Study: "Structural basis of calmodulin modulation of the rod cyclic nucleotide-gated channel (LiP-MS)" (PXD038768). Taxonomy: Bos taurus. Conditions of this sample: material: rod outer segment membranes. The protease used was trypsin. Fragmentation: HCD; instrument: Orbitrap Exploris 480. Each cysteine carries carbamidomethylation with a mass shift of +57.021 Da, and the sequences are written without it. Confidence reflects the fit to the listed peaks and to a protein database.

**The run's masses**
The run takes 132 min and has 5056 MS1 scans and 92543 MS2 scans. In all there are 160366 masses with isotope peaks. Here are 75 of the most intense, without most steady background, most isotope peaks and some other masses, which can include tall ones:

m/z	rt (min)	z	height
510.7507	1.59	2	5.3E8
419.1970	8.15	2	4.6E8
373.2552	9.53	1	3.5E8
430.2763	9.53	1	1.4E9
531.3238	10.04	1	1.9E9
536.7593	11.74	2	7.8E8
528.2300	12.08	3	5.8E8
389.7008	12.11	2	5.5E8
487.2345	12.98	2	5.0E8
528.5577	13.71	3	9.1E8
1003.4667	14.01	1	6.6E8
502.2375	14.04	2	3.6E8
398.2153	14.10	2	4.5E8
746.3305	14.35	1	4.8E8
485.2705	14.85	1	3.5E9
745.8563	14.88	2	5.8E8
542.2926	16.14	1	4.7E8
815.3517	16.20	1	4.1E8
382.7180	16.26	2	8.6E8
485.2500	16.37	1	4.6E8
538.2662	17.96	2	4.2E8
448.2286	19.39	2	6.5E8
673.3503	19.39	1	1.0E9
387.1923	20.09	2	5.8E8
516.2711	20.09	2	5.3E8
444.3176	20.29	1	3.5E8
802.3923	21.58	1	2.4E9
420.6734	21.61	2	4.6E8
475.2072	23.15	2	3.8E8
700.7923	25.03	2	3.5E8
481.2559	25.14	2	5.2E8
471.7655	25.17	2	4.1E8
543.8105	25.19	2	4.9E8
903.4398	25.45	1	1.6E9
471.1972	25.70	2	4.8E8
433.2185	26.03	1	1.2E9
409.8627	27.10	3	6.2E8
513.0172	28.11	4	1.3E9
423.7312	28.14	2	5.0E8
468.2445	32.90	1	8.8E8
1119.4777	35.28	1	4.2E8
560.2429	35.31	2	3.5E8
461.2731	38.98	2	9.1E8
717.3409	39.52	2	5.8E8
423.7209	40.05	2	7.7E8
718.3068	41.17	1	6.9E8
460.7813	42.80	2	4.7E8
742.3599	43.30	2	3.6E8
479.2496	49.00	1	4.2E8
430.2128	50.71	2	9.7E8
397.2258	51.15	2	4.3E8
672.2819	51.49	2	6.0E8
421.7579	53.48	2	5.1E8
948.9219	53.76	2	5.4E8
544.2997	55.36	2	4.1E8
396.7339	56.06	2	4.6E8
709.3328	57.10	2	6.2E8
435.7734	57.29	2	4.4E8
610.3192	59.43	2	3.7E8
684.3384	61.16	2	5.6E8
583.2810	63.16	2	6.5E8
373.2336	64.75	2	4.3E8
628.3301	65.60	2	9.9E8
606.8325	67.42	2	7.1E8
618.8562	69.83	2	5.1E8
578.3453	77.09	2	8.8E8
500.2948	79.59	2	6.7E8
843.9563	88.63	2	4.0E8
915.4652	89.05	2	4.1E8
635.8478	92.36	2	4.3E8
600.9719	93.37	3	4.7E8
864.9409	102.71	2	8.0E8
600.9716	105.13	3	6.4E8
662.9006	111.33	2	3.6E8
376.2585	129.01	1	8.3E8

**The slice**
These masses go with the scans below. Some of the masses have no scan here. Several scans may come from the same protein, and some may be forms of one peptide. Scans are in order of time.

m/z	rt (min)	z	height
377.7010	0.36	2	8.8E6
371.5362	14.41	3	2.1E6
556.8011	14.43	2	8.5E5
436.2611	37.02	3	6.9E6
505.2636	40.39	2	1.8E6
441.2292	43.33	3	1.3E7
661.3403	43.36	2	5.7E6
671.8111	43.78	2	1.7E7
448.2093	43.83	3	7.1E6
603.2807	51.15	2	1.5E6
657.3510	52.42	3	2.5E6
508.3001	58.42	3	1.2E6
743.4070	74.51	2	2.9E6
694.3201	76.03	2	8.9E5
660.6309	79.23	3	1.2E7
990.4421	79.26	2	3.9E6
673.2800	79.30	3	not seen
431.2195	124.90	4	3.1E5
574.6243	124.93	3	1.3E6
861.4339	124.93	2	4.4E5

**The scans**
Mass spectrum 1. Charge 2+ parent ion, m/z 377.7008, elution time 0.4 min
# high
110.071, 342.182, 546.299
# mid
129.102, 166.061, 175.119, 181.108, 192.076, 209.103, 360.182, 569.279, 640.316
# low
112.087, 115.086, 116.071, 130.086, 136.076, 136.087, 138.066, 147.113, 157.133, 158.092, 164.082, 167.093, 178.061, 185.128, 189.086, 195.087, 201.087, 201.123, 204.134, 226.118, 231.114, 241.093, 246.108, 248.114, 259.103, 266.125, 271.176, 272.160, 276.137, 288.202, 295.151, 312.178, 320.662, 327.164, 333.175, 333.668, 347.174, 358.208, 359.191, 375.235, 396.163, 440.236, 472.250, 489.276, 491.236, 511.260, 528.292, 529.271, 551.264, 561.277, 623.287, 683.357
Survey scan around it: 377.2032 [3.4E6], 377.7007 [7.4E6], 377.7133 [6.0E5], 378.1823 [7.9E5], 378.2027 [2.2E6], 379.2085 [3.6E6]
Leading candidate: AHGNSLR
How sure: 99%
Interpreted peaks: 546.299 = y5+, 342.182 = y6++, 110.071 = H immonium, 209.103 = b2+, 175.119 = y1+, 181.108 = a2+, 195.087 = internal HG, 489.276 = y4+, 158.092 = y1-NH3+, 529.271 = y5-NH3+, 266.125 = b3+, 167.093 = internal HG-CO, 683.357 = y6+, 259.103 = internal GNS, 375.235 = y3+, 112.087 = R-NH3 immonium, 271.176 = y2-NH3+, 333.668 = y6-NH3++, 248.114 = b3-H2O+, 358.208 = y3-NH3+, 241.093 = internal GNS-H2O, 333.175 = y6-H2O++, 201.123 = internal SL, 396.163 = internal HGNS, 472.250 = y4-NH3+, 288.202 = y2+, 528.292 = y5-H2O+

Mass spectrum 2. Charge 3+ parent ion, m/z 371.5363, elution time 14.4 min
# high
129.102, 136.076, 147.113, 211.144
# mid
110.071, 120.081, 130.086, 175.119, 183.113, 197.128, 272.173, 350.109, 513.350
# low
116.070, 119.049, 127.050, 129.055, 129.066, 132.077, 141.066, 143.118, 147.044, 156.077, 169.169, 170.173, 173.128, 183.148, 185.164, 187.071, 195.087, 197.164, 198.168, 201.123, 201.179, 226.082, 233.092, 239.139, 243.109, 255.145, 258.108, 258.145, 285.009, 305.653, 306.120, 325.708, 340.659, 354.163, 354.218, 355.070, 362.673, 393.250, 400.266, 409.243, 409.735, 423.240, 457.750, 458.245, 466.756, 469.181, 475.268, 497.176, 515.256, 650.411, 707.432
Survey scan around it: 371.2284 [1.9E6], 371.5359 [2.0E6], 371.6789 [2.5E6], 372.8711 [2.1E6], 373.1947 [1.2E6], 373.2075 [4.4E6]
Leading candidate: YNQGHIKPR
How sure: 99%
Interpreted peaks: 136.076 = Y immonium, 110.071 = H immonium, 175.119 = y1+, 272.173 = y2+, 513.350 = y4+, 400.266 = y3+, 707.432 = y6+, 409.735 = y7-NH3++, 466.756 = y8-NH3++, 475.268 = y8++, 325.708 = y5++, 354.218 = y6++, 650.411 = y5+, 255.145 = y2-NH3+

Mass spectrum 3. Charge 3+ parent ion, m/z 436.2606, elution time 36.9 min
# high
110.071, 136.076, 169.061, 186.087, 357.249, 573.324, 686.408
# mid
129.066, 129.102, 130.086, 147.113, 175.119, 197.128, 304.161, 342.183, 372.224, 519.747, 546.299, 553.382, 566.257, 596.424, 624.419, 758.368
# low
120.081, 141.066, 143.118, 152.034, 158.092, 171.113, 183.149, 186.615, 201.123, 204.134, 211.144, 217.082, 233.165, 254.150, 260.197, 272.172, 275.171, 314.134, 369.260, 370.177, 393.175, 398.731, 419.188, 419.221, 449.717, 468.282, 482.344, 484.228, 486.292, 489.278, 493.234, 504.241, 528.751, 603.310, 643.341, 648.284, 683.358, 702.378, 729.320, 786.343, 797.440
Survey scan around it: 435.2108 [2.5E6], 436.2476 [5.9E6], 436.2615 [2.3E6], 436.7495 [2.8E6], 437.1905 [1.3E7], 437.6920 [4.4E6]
Against scan 1, this peptide measures about 552.37 Da heavier. Recurring here: scan 1's y1+, y4+, y5+, y6+ and y6++.
Leading candidate: RVLIAAHGNSLR
How sure: 99%
Interpreted peaks: 110.071 = H immonium, 546.299 = y5+, 624.419 = b6+, 342.183 = y6++, 175.119 = y1+, 596.424 = a6+, 553.382 = b5+, 120.081 = b2-NH3++, 683.358 = y6+, 482.344 = b4+, 158.092 = y1-NH3+, 233.165 = b4-NH3++, 489.278 = y4+, 369.260 = b3+
Probable second peptide in the scan: SGYFDER, charge 2, m/z 437.19; its peaks: 304.161 = y2+, 419.188 = y3+, 566.257 = y4+, 729.320 = y5+, 786.343 = y6+

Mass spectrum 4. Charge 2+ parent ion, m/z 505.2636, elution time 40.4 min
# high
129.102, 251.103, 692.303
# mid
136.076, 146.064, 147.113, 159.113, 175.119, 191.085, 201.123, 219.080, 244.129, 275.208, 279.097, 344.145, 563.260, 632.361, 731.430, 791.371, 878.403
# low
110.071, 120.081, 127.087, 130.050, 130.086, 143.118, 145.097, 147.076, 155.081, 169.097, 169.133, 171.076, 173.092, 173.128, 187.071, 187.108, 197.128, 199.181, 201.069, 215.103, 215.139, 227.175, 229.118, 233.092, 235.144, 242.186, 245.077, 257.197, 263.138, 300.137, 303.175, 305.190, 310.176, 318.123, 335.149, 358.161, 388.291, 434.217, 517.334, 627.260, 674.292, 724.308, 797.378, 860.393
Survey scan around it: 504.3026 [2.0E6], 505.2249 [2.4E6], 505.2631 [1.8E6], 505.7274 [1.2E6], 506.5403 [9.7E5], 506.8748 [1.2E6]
Leading candidate: DYVDEIKK
How sure: 99%
Interpreted peaks: 251.103 = a2+, 129.102 = y1-H2O+, 136.076 = Y immonium, 731.430 = y6+, 632.361 = y5+, 279.097 = b2+, 344.145 = internal VDE, 275.208 = y2+, 147.113 = y1+, 130.086 = y1-NH3+, 517.334 = y4+, 358.161 = internal DEI, 388.291 = y3+, 257.197 = y2-H2O+

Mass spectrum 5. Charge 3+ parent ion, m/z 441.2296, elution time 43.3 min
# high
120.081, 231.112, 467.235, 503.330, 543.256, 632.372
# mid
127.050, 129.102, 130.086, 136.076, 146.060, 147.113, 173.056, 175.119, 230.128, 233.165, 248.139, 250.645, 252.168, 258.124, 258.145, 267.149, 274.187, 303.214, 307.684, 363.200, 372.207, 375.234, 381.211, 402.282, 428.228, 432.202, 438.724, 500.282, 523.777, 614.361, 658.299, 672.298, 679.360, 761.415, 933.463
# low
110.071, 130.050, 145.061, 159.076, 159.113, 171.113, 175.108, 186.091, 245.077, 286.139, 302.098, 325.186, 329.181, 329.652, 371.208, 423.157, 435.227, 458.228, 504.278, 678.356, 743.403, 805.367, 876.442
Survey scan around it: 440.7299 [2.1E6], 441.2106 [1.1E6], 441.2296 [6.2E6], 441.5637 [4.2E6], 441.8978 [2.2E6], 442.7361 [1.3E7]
Leading candidate: QFLGDEETVRK
How sure: 99%
Interpreted peaks: 120.081 = F immonium, 503.330 = y4+, 467.235 = y8++, 632.372 = y5+, 543.256 = b5-H2O+, 933.463 = y8+, 372.207 = y6-H2O++, 761.415 = y6+, 130.086 = y1-NH3+, 523.777 = y9++, 402.282 = y3+, 258.124 = b2-H2O+, 173.056 = internal GD, 129.102 = y1-H2O+, 147.113 = y1+, 672.298 = b6-H2O+, 252.168 = y4++, 248.139 = a2+, 438.724 = y7++, 381.211 = y6++, 303.214 = y2+, 428.228 = b4-H2O+, 307.684 = y5-H2O++, 614.361 = y5-H2O+, 876.442 = y7+, 458.228 = y8-H2O++, 171.113 = internal LG, 145.061 = internal GD-CO, 743.403 = y6-H2O+, 245.077 = internal DE, 302.098 = internal GDE, 371.208 = b3-H2O+, 435.227 = parent-H2O+++, 286.139 = internal LGD

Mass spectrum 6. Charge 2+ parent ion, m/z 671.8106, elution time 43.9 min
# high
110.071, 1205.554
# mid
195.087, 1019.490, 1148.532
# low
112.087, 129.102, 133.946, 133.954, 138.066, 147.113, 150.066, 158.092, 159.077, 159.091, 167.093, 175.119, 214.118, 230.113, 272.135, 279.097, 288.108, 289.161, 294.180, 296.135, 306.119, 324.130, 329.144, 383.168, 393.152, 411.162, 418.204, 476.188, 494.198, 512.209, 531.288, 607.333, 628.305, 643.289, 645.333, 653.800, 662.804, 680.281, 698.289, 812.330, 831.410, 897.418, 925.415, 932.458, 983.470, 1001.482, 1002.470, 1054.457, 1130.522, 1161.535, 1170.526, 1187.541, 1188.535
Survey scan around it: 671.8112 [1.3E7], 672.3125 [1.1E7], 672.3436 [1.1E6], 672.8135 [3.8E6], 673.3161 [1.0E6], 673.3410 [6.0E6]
Leading candidate: HGESTWNLENR
How sure: 99%
Interpreted peaks: 110.071 = H immonium, 1205.554 = y10+, 195.087 = b2+, 1148.532 = y9+, 1019.490 = y8+, 306.119 = b3-H2O+, 289.161 = y2+, 831.410 = y6+, 662.804 = parent-H2O++, 932.458 = y7+, 324.130 = b3+, 167.093 = a2+, 175.119 = y1+, 645.333 = y5+, 1188.535 = y10-NH3+, 1187.541 = y10-H2O+, 531.288 = y4+, 272.135 = y2-NH3+, 418.204 = y3+, 812.330 = b7+, 494.198 = b5-H2O+, 1054.457 = b9+, 411.162 = b4+, 1130.522 = y9-H2O+, 393.152 = b4-H2O+, 628.305 = y5-NH3+, 925.415 = b8+, 698.289 = b6+, 512.209 = b5+, 159.091 = W immonium, 158.092 = y1-NH3+, 1001.482 = y8-H2O+, 1002.470 = y8-NH3+, 296.135 = a3+, 897.418 = a8+, 112.087 = R-NH3 immonium, 680.281 = b6-H2O+, 383.168 = a4+

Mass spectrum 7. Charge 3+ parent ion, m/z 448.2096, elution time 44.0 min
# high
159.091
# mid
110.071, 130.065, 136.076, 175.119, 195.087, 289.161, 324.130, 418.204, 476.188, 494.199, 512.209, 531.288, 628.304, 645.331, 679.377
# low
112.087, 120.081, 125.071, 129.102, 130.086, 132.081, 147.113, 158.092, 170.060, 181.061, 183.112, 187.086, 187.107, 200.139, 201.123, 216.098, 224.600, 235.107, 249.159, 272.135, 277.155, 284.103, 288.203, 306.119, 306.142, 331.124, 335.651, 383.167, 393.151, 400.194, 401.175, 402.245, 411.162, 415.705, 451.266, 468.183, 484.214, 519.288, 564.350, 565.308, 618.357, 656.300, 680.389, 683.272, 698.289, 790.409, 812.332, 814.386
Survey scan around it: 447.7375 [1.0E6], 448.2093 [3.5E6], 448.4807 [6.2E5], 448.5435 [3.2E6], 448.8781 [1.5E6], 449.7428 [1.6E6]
Same neutral mass as scan 6, in a different charge state and at about the same time. Shared peaks include scan 6's b5+, b6+, b7+, y1+, y2+, y3+, y4+ and y5+.
Leading candidate: HGESTWNLENR
How sure: 99%
Interpreted peaks: 159.091 = W immonium, 645.331 = y5+, 110.071 = H immonium, 418.204 = y3+, 531.288 = y4+, 494.199 = b5-H2O+, 289.161 = y2+, 175.119 = y1+, 628.304 = y5-NH3+, 512.209 = b5+, 195.087 = b2+, 324.130 = b3+, 393.151 = b4-H2O+, 306.119 = b3-H2O+, 272.135 = y2-NH3+, 411.162 = b4+, 814.386 = y6-NH3+, 812.332 = b7+, 158.092 = y1-NH3+, 400.194 = y3-H2O+, 698.289 = b6+, 484.214 = a5+, 112.087 = R-NH3 immonium, 401.175 = y3-NH3+, 383.167 = a4+

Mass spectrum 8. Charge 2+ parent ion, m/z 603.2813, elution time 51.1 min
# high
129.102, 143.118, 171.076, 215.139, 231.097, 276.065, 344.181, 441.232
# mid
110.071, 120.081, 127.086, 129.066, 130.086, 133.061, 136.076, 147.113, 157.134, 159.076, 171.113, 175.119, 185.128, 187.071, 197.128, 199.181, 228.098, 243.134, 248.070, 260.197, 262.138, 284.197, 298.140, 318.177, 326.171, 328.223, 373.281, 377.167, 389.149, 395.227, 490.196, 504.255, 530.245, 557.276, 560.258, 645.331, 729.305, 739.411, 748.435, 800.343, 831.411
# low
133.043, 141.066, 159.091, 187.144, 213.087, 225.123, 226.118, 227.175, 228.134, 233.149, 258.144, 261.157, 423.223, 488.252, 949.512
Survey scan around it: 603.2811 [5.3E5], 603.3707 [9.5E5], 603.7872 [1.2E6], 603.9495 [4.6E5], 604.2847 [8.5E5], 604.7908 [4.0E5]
Relative to scan 6, the neutral mass is about 137.06 Da lighter. Recurring here: that scan's y1+, y5+ and y6+. Shifted by that mass: that scan's b3+ to 187.071 (b2+ here).
Leading candidate: GESTWNLENR
How sure: 70%
Interpreted peaks: 175.119 = y1+, 159.076 = a2+, 831.411 = y6+, 645.331 = y5+, 187.071 = b2+, 159.091 = W immonium

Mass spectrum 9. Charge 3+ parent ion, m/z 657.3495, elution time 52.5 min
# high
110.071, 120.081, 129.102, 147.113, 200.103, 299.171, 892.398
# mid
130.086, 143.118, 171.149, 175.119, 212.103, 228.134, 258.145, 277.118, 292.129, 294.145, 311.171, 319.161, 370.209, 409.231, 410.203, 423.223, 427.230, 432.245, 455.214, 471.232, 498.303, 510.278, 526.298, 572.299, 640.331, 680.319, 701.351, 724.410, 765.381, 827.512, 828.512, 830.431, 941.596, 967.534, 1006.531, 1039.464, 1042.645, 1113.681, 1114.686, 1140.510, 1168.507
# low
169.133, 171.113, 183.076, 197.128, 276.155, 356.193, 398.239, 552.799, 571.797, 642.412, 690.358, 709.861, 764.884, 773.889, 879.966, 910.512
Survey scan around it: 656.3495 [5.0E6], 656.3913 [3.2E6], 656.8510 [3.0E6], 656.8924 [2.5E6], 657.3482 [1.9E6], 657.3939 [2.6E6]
Leading candidate: NPVLQQDAHGSVTITPHR
How sure: 90%
Interpreted peaks: 110.071 = H immonium, 830.431 = y15++, 967.534 = y9+, 765.381 = y14-NH3++, 311.171 = b3+, 175.119 = y1+, 724.410 = y6+, 409.231 = y3+, 370.209 = internal LQQ, 294.145 = b3-NH3+, 212.103 = b2+, 701.351 = y13-NH3++, 510.278 = y4+, 764.884 = y14-H2O++, 552.799 = y10++, 709.861 = y13++, 879.966 = y16++, 910.512 = y8+, 773.889 = y14++

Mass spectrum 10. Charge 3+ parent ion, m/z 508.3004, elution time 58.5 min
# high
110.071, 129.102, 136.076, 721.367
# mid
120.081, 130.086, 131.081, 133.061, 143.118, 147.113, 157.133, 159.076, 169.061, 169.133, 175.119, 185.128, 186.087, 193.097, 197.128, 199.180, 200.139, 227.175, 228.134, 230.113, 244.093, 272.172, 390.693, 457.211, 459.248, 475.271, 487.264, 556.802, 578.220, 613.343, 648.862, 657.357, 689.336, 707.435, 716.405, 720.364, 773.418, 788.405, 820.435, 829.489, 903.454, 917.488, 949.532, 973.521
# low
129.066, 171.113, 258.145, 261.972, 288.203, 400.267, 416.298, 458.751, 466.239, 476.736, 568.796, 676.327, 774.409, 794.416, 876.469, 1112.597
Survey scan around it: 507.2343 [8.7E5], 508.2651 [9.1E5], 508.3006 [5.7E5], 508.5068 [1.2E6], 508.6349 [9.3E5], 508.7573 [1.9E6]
Compared with scan 2, this peptide measures about 410.29 Da heavier. Shared peaks include scan 2's y1+, y2+, y3+, y6+ and y8++.
Leading candidate: LLALYNQGHIKPR
How sure: 99%
Interpreted peaks: 110.071 = H immonium, 136.076 = Y immonium, 199.180 = a2+, 556.802 = y9++, 648.862 = y11++, 175.119 = y1+, 227.175 = b2+, 272.172 = y2+, 707.435 = y6+, 949.532 = y8+, 613.343 = y10++, 475.271 = y8++, 400.267 = y3+, 1112.597 = y9+

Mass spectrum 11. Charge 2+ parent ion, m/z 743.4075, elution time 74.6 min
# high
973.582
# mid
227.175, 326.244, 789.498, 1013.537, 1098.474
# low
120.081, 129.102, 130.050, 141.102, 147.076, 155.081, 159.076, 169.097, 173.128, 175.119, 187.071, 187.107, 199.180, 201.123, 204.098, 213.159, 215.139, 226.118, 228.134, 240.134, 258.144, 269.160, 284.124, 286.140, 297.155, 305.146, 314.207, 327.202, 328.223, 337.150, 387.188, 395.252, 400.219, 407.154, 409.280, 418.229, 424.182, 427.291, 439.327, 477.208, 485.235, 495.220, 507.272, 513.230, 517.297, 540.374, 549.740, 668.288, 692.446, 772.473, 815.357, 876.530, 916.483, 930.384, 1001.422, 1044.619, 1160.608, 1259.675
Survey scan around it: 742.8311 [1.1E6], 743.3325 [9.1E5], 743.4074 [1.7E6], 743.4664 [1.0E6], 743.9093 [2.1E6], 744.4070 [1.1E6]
Leading candidate: SEGPAAPSPPPPLLR
How sure: 90%
Interpreted peaks: 973.582 = y9+, 789.498 = y7+, 395.252 = y7++, 495.220 = b6-H2O+, 1044.619 = y10+, 226.118 = internal GPA, 876.530 = y8+, 297.155 = internal GPAA, 692.446 = y6+, 513.230 = b6+, 240.134 = internal PAA, 424.182 = b5-H2O+, 284.124 = internal EGP, 175.119 = y1+, 772.473 = y7-NH3+, 485.235 = a6+

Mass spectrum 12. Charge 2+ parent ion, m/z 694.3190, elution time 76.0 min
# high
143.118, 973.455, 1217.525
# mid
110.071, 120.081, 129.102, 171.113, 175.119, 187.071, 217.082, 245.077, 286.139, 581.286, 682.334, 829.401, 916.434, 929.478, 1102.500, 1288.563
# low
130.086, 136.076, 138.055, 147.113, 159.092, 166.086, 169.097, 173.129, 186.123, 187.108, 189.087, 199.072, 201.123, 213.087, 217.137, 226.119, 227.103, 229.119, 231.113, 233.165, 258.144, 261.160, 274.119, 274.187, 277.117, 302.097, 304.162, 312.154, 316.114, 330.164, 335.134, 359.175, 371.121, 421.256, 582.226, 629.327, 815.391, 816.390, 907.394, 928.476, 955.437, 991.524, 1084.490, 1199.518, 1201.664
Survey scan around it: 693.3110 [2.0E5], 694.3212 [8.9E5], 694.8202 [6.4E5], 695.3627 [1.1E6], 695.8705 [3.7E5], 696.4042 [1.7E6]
Leading candidate: VADEGSFTCFVR
How sure: 99%
Interpreted peaks: 973.455 = y8+, 1217.525 = y10+, 143.118 = a2+, 829.401 = y6+, 682.334 = y5+, 171.113 = b2+, 120.081 = F immonium, 1102.500 = y9+, 916.434 = y7+, 286.139 = b3+, 175.119 = y1+, 217.082 = internal DE-CO, 1288.563 = y11+, 581.286 = y4+, 245.077 = internal DE, 187.071 = internal AD, 1084.490 = y9-H2O+, 421.256 = y3+, 302.097 = internal DEG, 258.144 = a3+, 955.437 = y8-H2O+, 274.187 = y2+, 316.114 = internal ADE, 1199.518 = y10-H2O+
Probable second peptide in the scan: IMNVIGEPIDER, charge 2, m/z 693.36; its peaks: 304.162 = y2+, 359.175 = b3+, 629.327 = y5+, 815.391 = y7+, 928.476 = y8+

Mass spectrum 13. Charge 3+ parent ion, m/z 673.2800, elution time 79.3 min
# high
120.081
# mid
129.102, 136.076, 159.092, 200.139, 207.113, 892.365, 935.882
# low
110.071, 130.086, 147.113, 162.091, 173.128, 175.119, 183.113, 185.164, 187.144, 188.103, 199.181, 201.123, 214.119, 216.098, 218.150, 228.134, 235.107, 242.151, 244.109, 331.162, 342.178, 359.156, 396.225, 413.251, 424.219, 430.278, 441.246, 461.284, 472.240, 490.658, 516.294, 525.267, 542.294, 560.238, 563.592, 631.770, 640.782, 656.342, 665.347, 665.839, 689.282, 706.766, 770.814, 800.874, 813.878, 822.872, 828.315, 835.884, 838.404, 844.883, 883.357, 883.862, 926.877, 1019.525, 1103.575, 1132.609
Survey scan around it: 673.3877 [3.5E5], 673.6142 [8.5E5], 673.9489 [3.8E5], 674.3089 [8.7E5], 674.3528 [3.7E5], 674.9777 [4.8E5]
Leading candidate: FSGWYDADLSPAGHEEAK, carrying a calcium ion in place of two protons (+37.947 Da) at an undetermined site
How sure: 40%
Interpreted peaks: 120.081 = F immonium, 136.076 = Y immonium, 207.113 = a2+, 159.092 = W immonium, 129.102 = y1-H2O+, 200.139 = y2-H2O+, 892.365 = y16++, 935.882 = y17++, 770.814 = y14++, 147.113 = y1+, 110.071 = H immonium, 631.770 = y12++, 838.404 = y8+, 218.150 = y2+, 201.123 = y2-NH3+, 926.877 = y17-H2O++, 130.086 = y1-NH3+, 689.282 = y13++, 883.862 = y16-H2O++ isotope, 235.107 = b2+, 244.109 = internal GW, 883.357 = y16-H2O++

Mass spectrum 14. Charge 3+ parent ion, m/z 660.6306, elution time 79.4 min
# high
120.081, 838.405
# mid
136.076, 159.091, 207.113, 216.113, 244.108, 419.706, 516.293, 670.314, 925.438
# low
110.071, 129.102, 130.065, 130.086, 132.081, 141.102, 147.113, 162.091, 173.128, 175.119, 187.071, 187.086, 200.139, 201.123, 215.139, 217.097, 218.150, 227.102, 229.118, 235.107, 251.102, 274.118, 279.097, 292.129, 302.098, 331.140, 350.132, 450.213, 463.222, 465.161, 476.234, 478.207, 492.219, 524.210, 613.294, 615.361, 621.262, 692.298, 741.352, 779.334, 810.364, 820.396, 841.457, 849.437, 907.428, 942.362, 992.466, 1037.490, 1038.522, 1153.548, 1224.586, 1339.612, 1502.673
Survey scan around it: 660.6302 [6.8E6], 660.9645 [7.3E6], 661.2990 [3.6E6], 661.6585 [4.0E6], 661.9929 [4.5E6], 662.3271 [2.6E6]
Leading candidate: FSGWYDADLSPAGHEEAK
How sure: 99%
Interpreted peaks: 120.081 = F immonium, 838.405 = y8+, 159.091 = W immonium, 925.438 = y9+, 207.113 = a2+, 244.108 = internal GW, 419.706 = y8++, 136.076 = Y immonium, 670.314 = y6+, 216.113 = internal GW-CO, 741.352 = y7+, 235.107 = b2+, 302.098 = internal DAD, 279.097 = internal YD, 1153.548 = y11+, 274.118 = b3-H2O+, 465.161 = internal YDAD, 200.139 = y2-H2O+, 450.213 = a4+, 1038.522 = y10+, 218.150 = y2+, 201.123 = y2-NH3+, 1339.612 = y13+, 331.140 = internal SGW, 621.262 = internal PAGHEE, 1224.586 = y12+, 613.294 = y5+, 129.102 = y1-H2O+, 217.097 = b2-H2O+, 251.102 = internal YD-CO, 147.113 = y1+, 463.222 = y9++, 492.219 = internal PAGHE, 476.234 = y4+, 229.118 = internal DL, 942.362 = b8+, 820.396 = y8-H2O+, 187.071 = internal DA, 1502.673 = y14+, 110.071 = H immonium, 907.428 = y9-H2O+, 292.129 = b3+, 130.086 = y1-NH3+, 350.132 = internal YDA, 478.207 = b4+

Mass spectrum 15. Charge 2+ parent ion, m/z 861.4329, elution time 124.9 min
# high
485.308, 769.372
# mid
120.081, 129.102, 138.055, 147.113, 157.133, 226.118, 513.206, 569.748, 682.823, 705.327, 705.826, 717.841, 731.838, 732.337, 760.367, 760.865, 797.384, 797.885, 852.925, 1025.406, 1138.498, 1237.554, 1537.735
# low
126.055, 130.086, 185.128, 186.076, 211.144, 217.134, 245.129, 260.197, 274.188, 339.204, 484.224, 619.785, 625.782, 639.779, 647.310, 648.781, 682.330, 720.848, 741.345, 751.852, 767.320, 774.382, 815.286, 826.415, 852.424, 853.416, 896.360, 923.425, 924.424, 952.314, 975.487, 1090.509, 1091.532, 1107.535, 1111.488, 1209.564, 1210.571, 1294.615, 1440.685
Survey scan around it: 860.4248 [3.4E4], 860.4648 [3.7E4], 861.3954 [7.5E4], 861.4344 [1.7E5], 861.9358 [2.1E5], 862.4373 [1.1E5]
Leading candidate: ALPFWNEEIVPQIK plus a calcium ion in place of two protons (+37.947 Da), site not determined
How sure: 90%
Interpreted peaks: 769.372 = y12++, 485.308 = y4+, 226.118 = internal PQ, 760.865 = y12-NH3++, 852.925 = parent-NH3++, 157.133 = a2+, 1237.554 = b10+, 1138.498 = b9+, 1537.735 = y12+, 120.081 = F immonium, 1025.406 = b8+, 760.367 = y12-H2O++, 129.102 = y1-H2O+, 147.113 = y1+, 245.129 = internal PF, 1090.509 = y9-NH3+, 260.197 = y2+, 1210.571 = a10+ isotope, 896.360 = b7+, 852.424 = parent-H2O++, 217.134 = internal PF-CO, 1107.535 = y9+, 211.144 = internal LP, 185.128 = b2+, 1209.564 = a10+, 1440.685 = y11+, 975.487 = y8-H2O+, 130.086 = y1-NH3+, 647.310 = y10++, 720.848 = y11++, 339.204 = internal PQI

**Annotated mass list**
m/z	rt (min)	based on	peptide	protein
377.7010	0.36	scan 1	AHGNSLR	PGAM1 (or a close relative)
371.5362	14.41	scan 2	YNQGHIKPR	VAT1
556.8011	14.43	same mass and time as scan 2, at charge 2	YNQGHIKPR	VAT1
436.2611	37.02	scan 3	RVLIAAHGNSLR	PGAM1 (or a close relative)
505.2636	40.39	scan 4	DYVDEIKK	VAT1
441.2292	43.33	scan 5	QFLGDEETVRK	PGAM1
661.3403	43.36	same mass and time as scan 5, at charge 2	QFLGDEETVRK	PGAM1
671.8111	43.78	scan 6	HGESTWNLENR	PGAM1
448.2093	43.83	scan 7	HGESTWNLENR	PGAM1
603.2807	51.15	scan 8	GESTWNLENR (uncertain)	PGAM1, if the peptide is right
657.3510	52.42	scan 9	NPVLQQDAHGSVTITPHR	CD276
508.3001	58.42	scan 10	LLALYNQGHIKPR	VAT1
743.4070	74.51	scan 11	SEGPAAPSPPPPLLR	VAT1
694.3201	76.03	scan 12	VADEGSFTCFVR	CD276
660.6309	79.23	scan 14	FSGWYDADLSPAGHEEAK	PGAM1
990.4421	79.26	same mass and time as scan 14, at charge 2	FSGWYDADLSPAGHEEAK	PGAM1
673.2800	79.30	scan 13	FSGWYDADLSPAGHEEAK with a calcium ion in place of two protons (+37.947 Da) (unlocalised) (only a guess)	PGAM1, if the peptide is right
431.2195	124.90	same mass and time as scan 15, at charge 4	ALPFWNEEIVPQIK with a calcium ion in place of two protons (+37.947 Da); the site is not settled	PGAM1
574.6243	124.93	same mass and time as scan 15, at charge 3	ALPFWNEEIVPQIK with a calcium ion in place of two protons (+37.947 Da); the site is not settled	PGAM1
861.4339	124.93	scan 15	ALPFWNEEIVPQIK + a calcium ion in place of two protons (+37.947 Da) (site open)	PGAM1

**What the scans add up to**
- Scans 1, 3, 5, 6, 7, 14 and 15: 6 peptides of Phosphoglycerate mutase 1 (PGAM1, Q3SZ62). These scans cover residues 11-39, 163-176, 180-191 and 231-241 of its 254 residues. 2 of the peptides could also come from a close relative. Scans 8 and 13 may belong here too.
- Scans 2, 4, 10 and 11: 4 peptides of Synaptic vesicle membrane protein VAT-1 homolog (VAT1, F1MUP9). These scans cover residues 44-58, 253-260 and 354-366 of its 402 residues.
- Scans 9 and 12: 2 peptides of CD276 antigen (CD276, F1N2H6). These scans cover residues 113-124 and 223-240 of its 533 residues.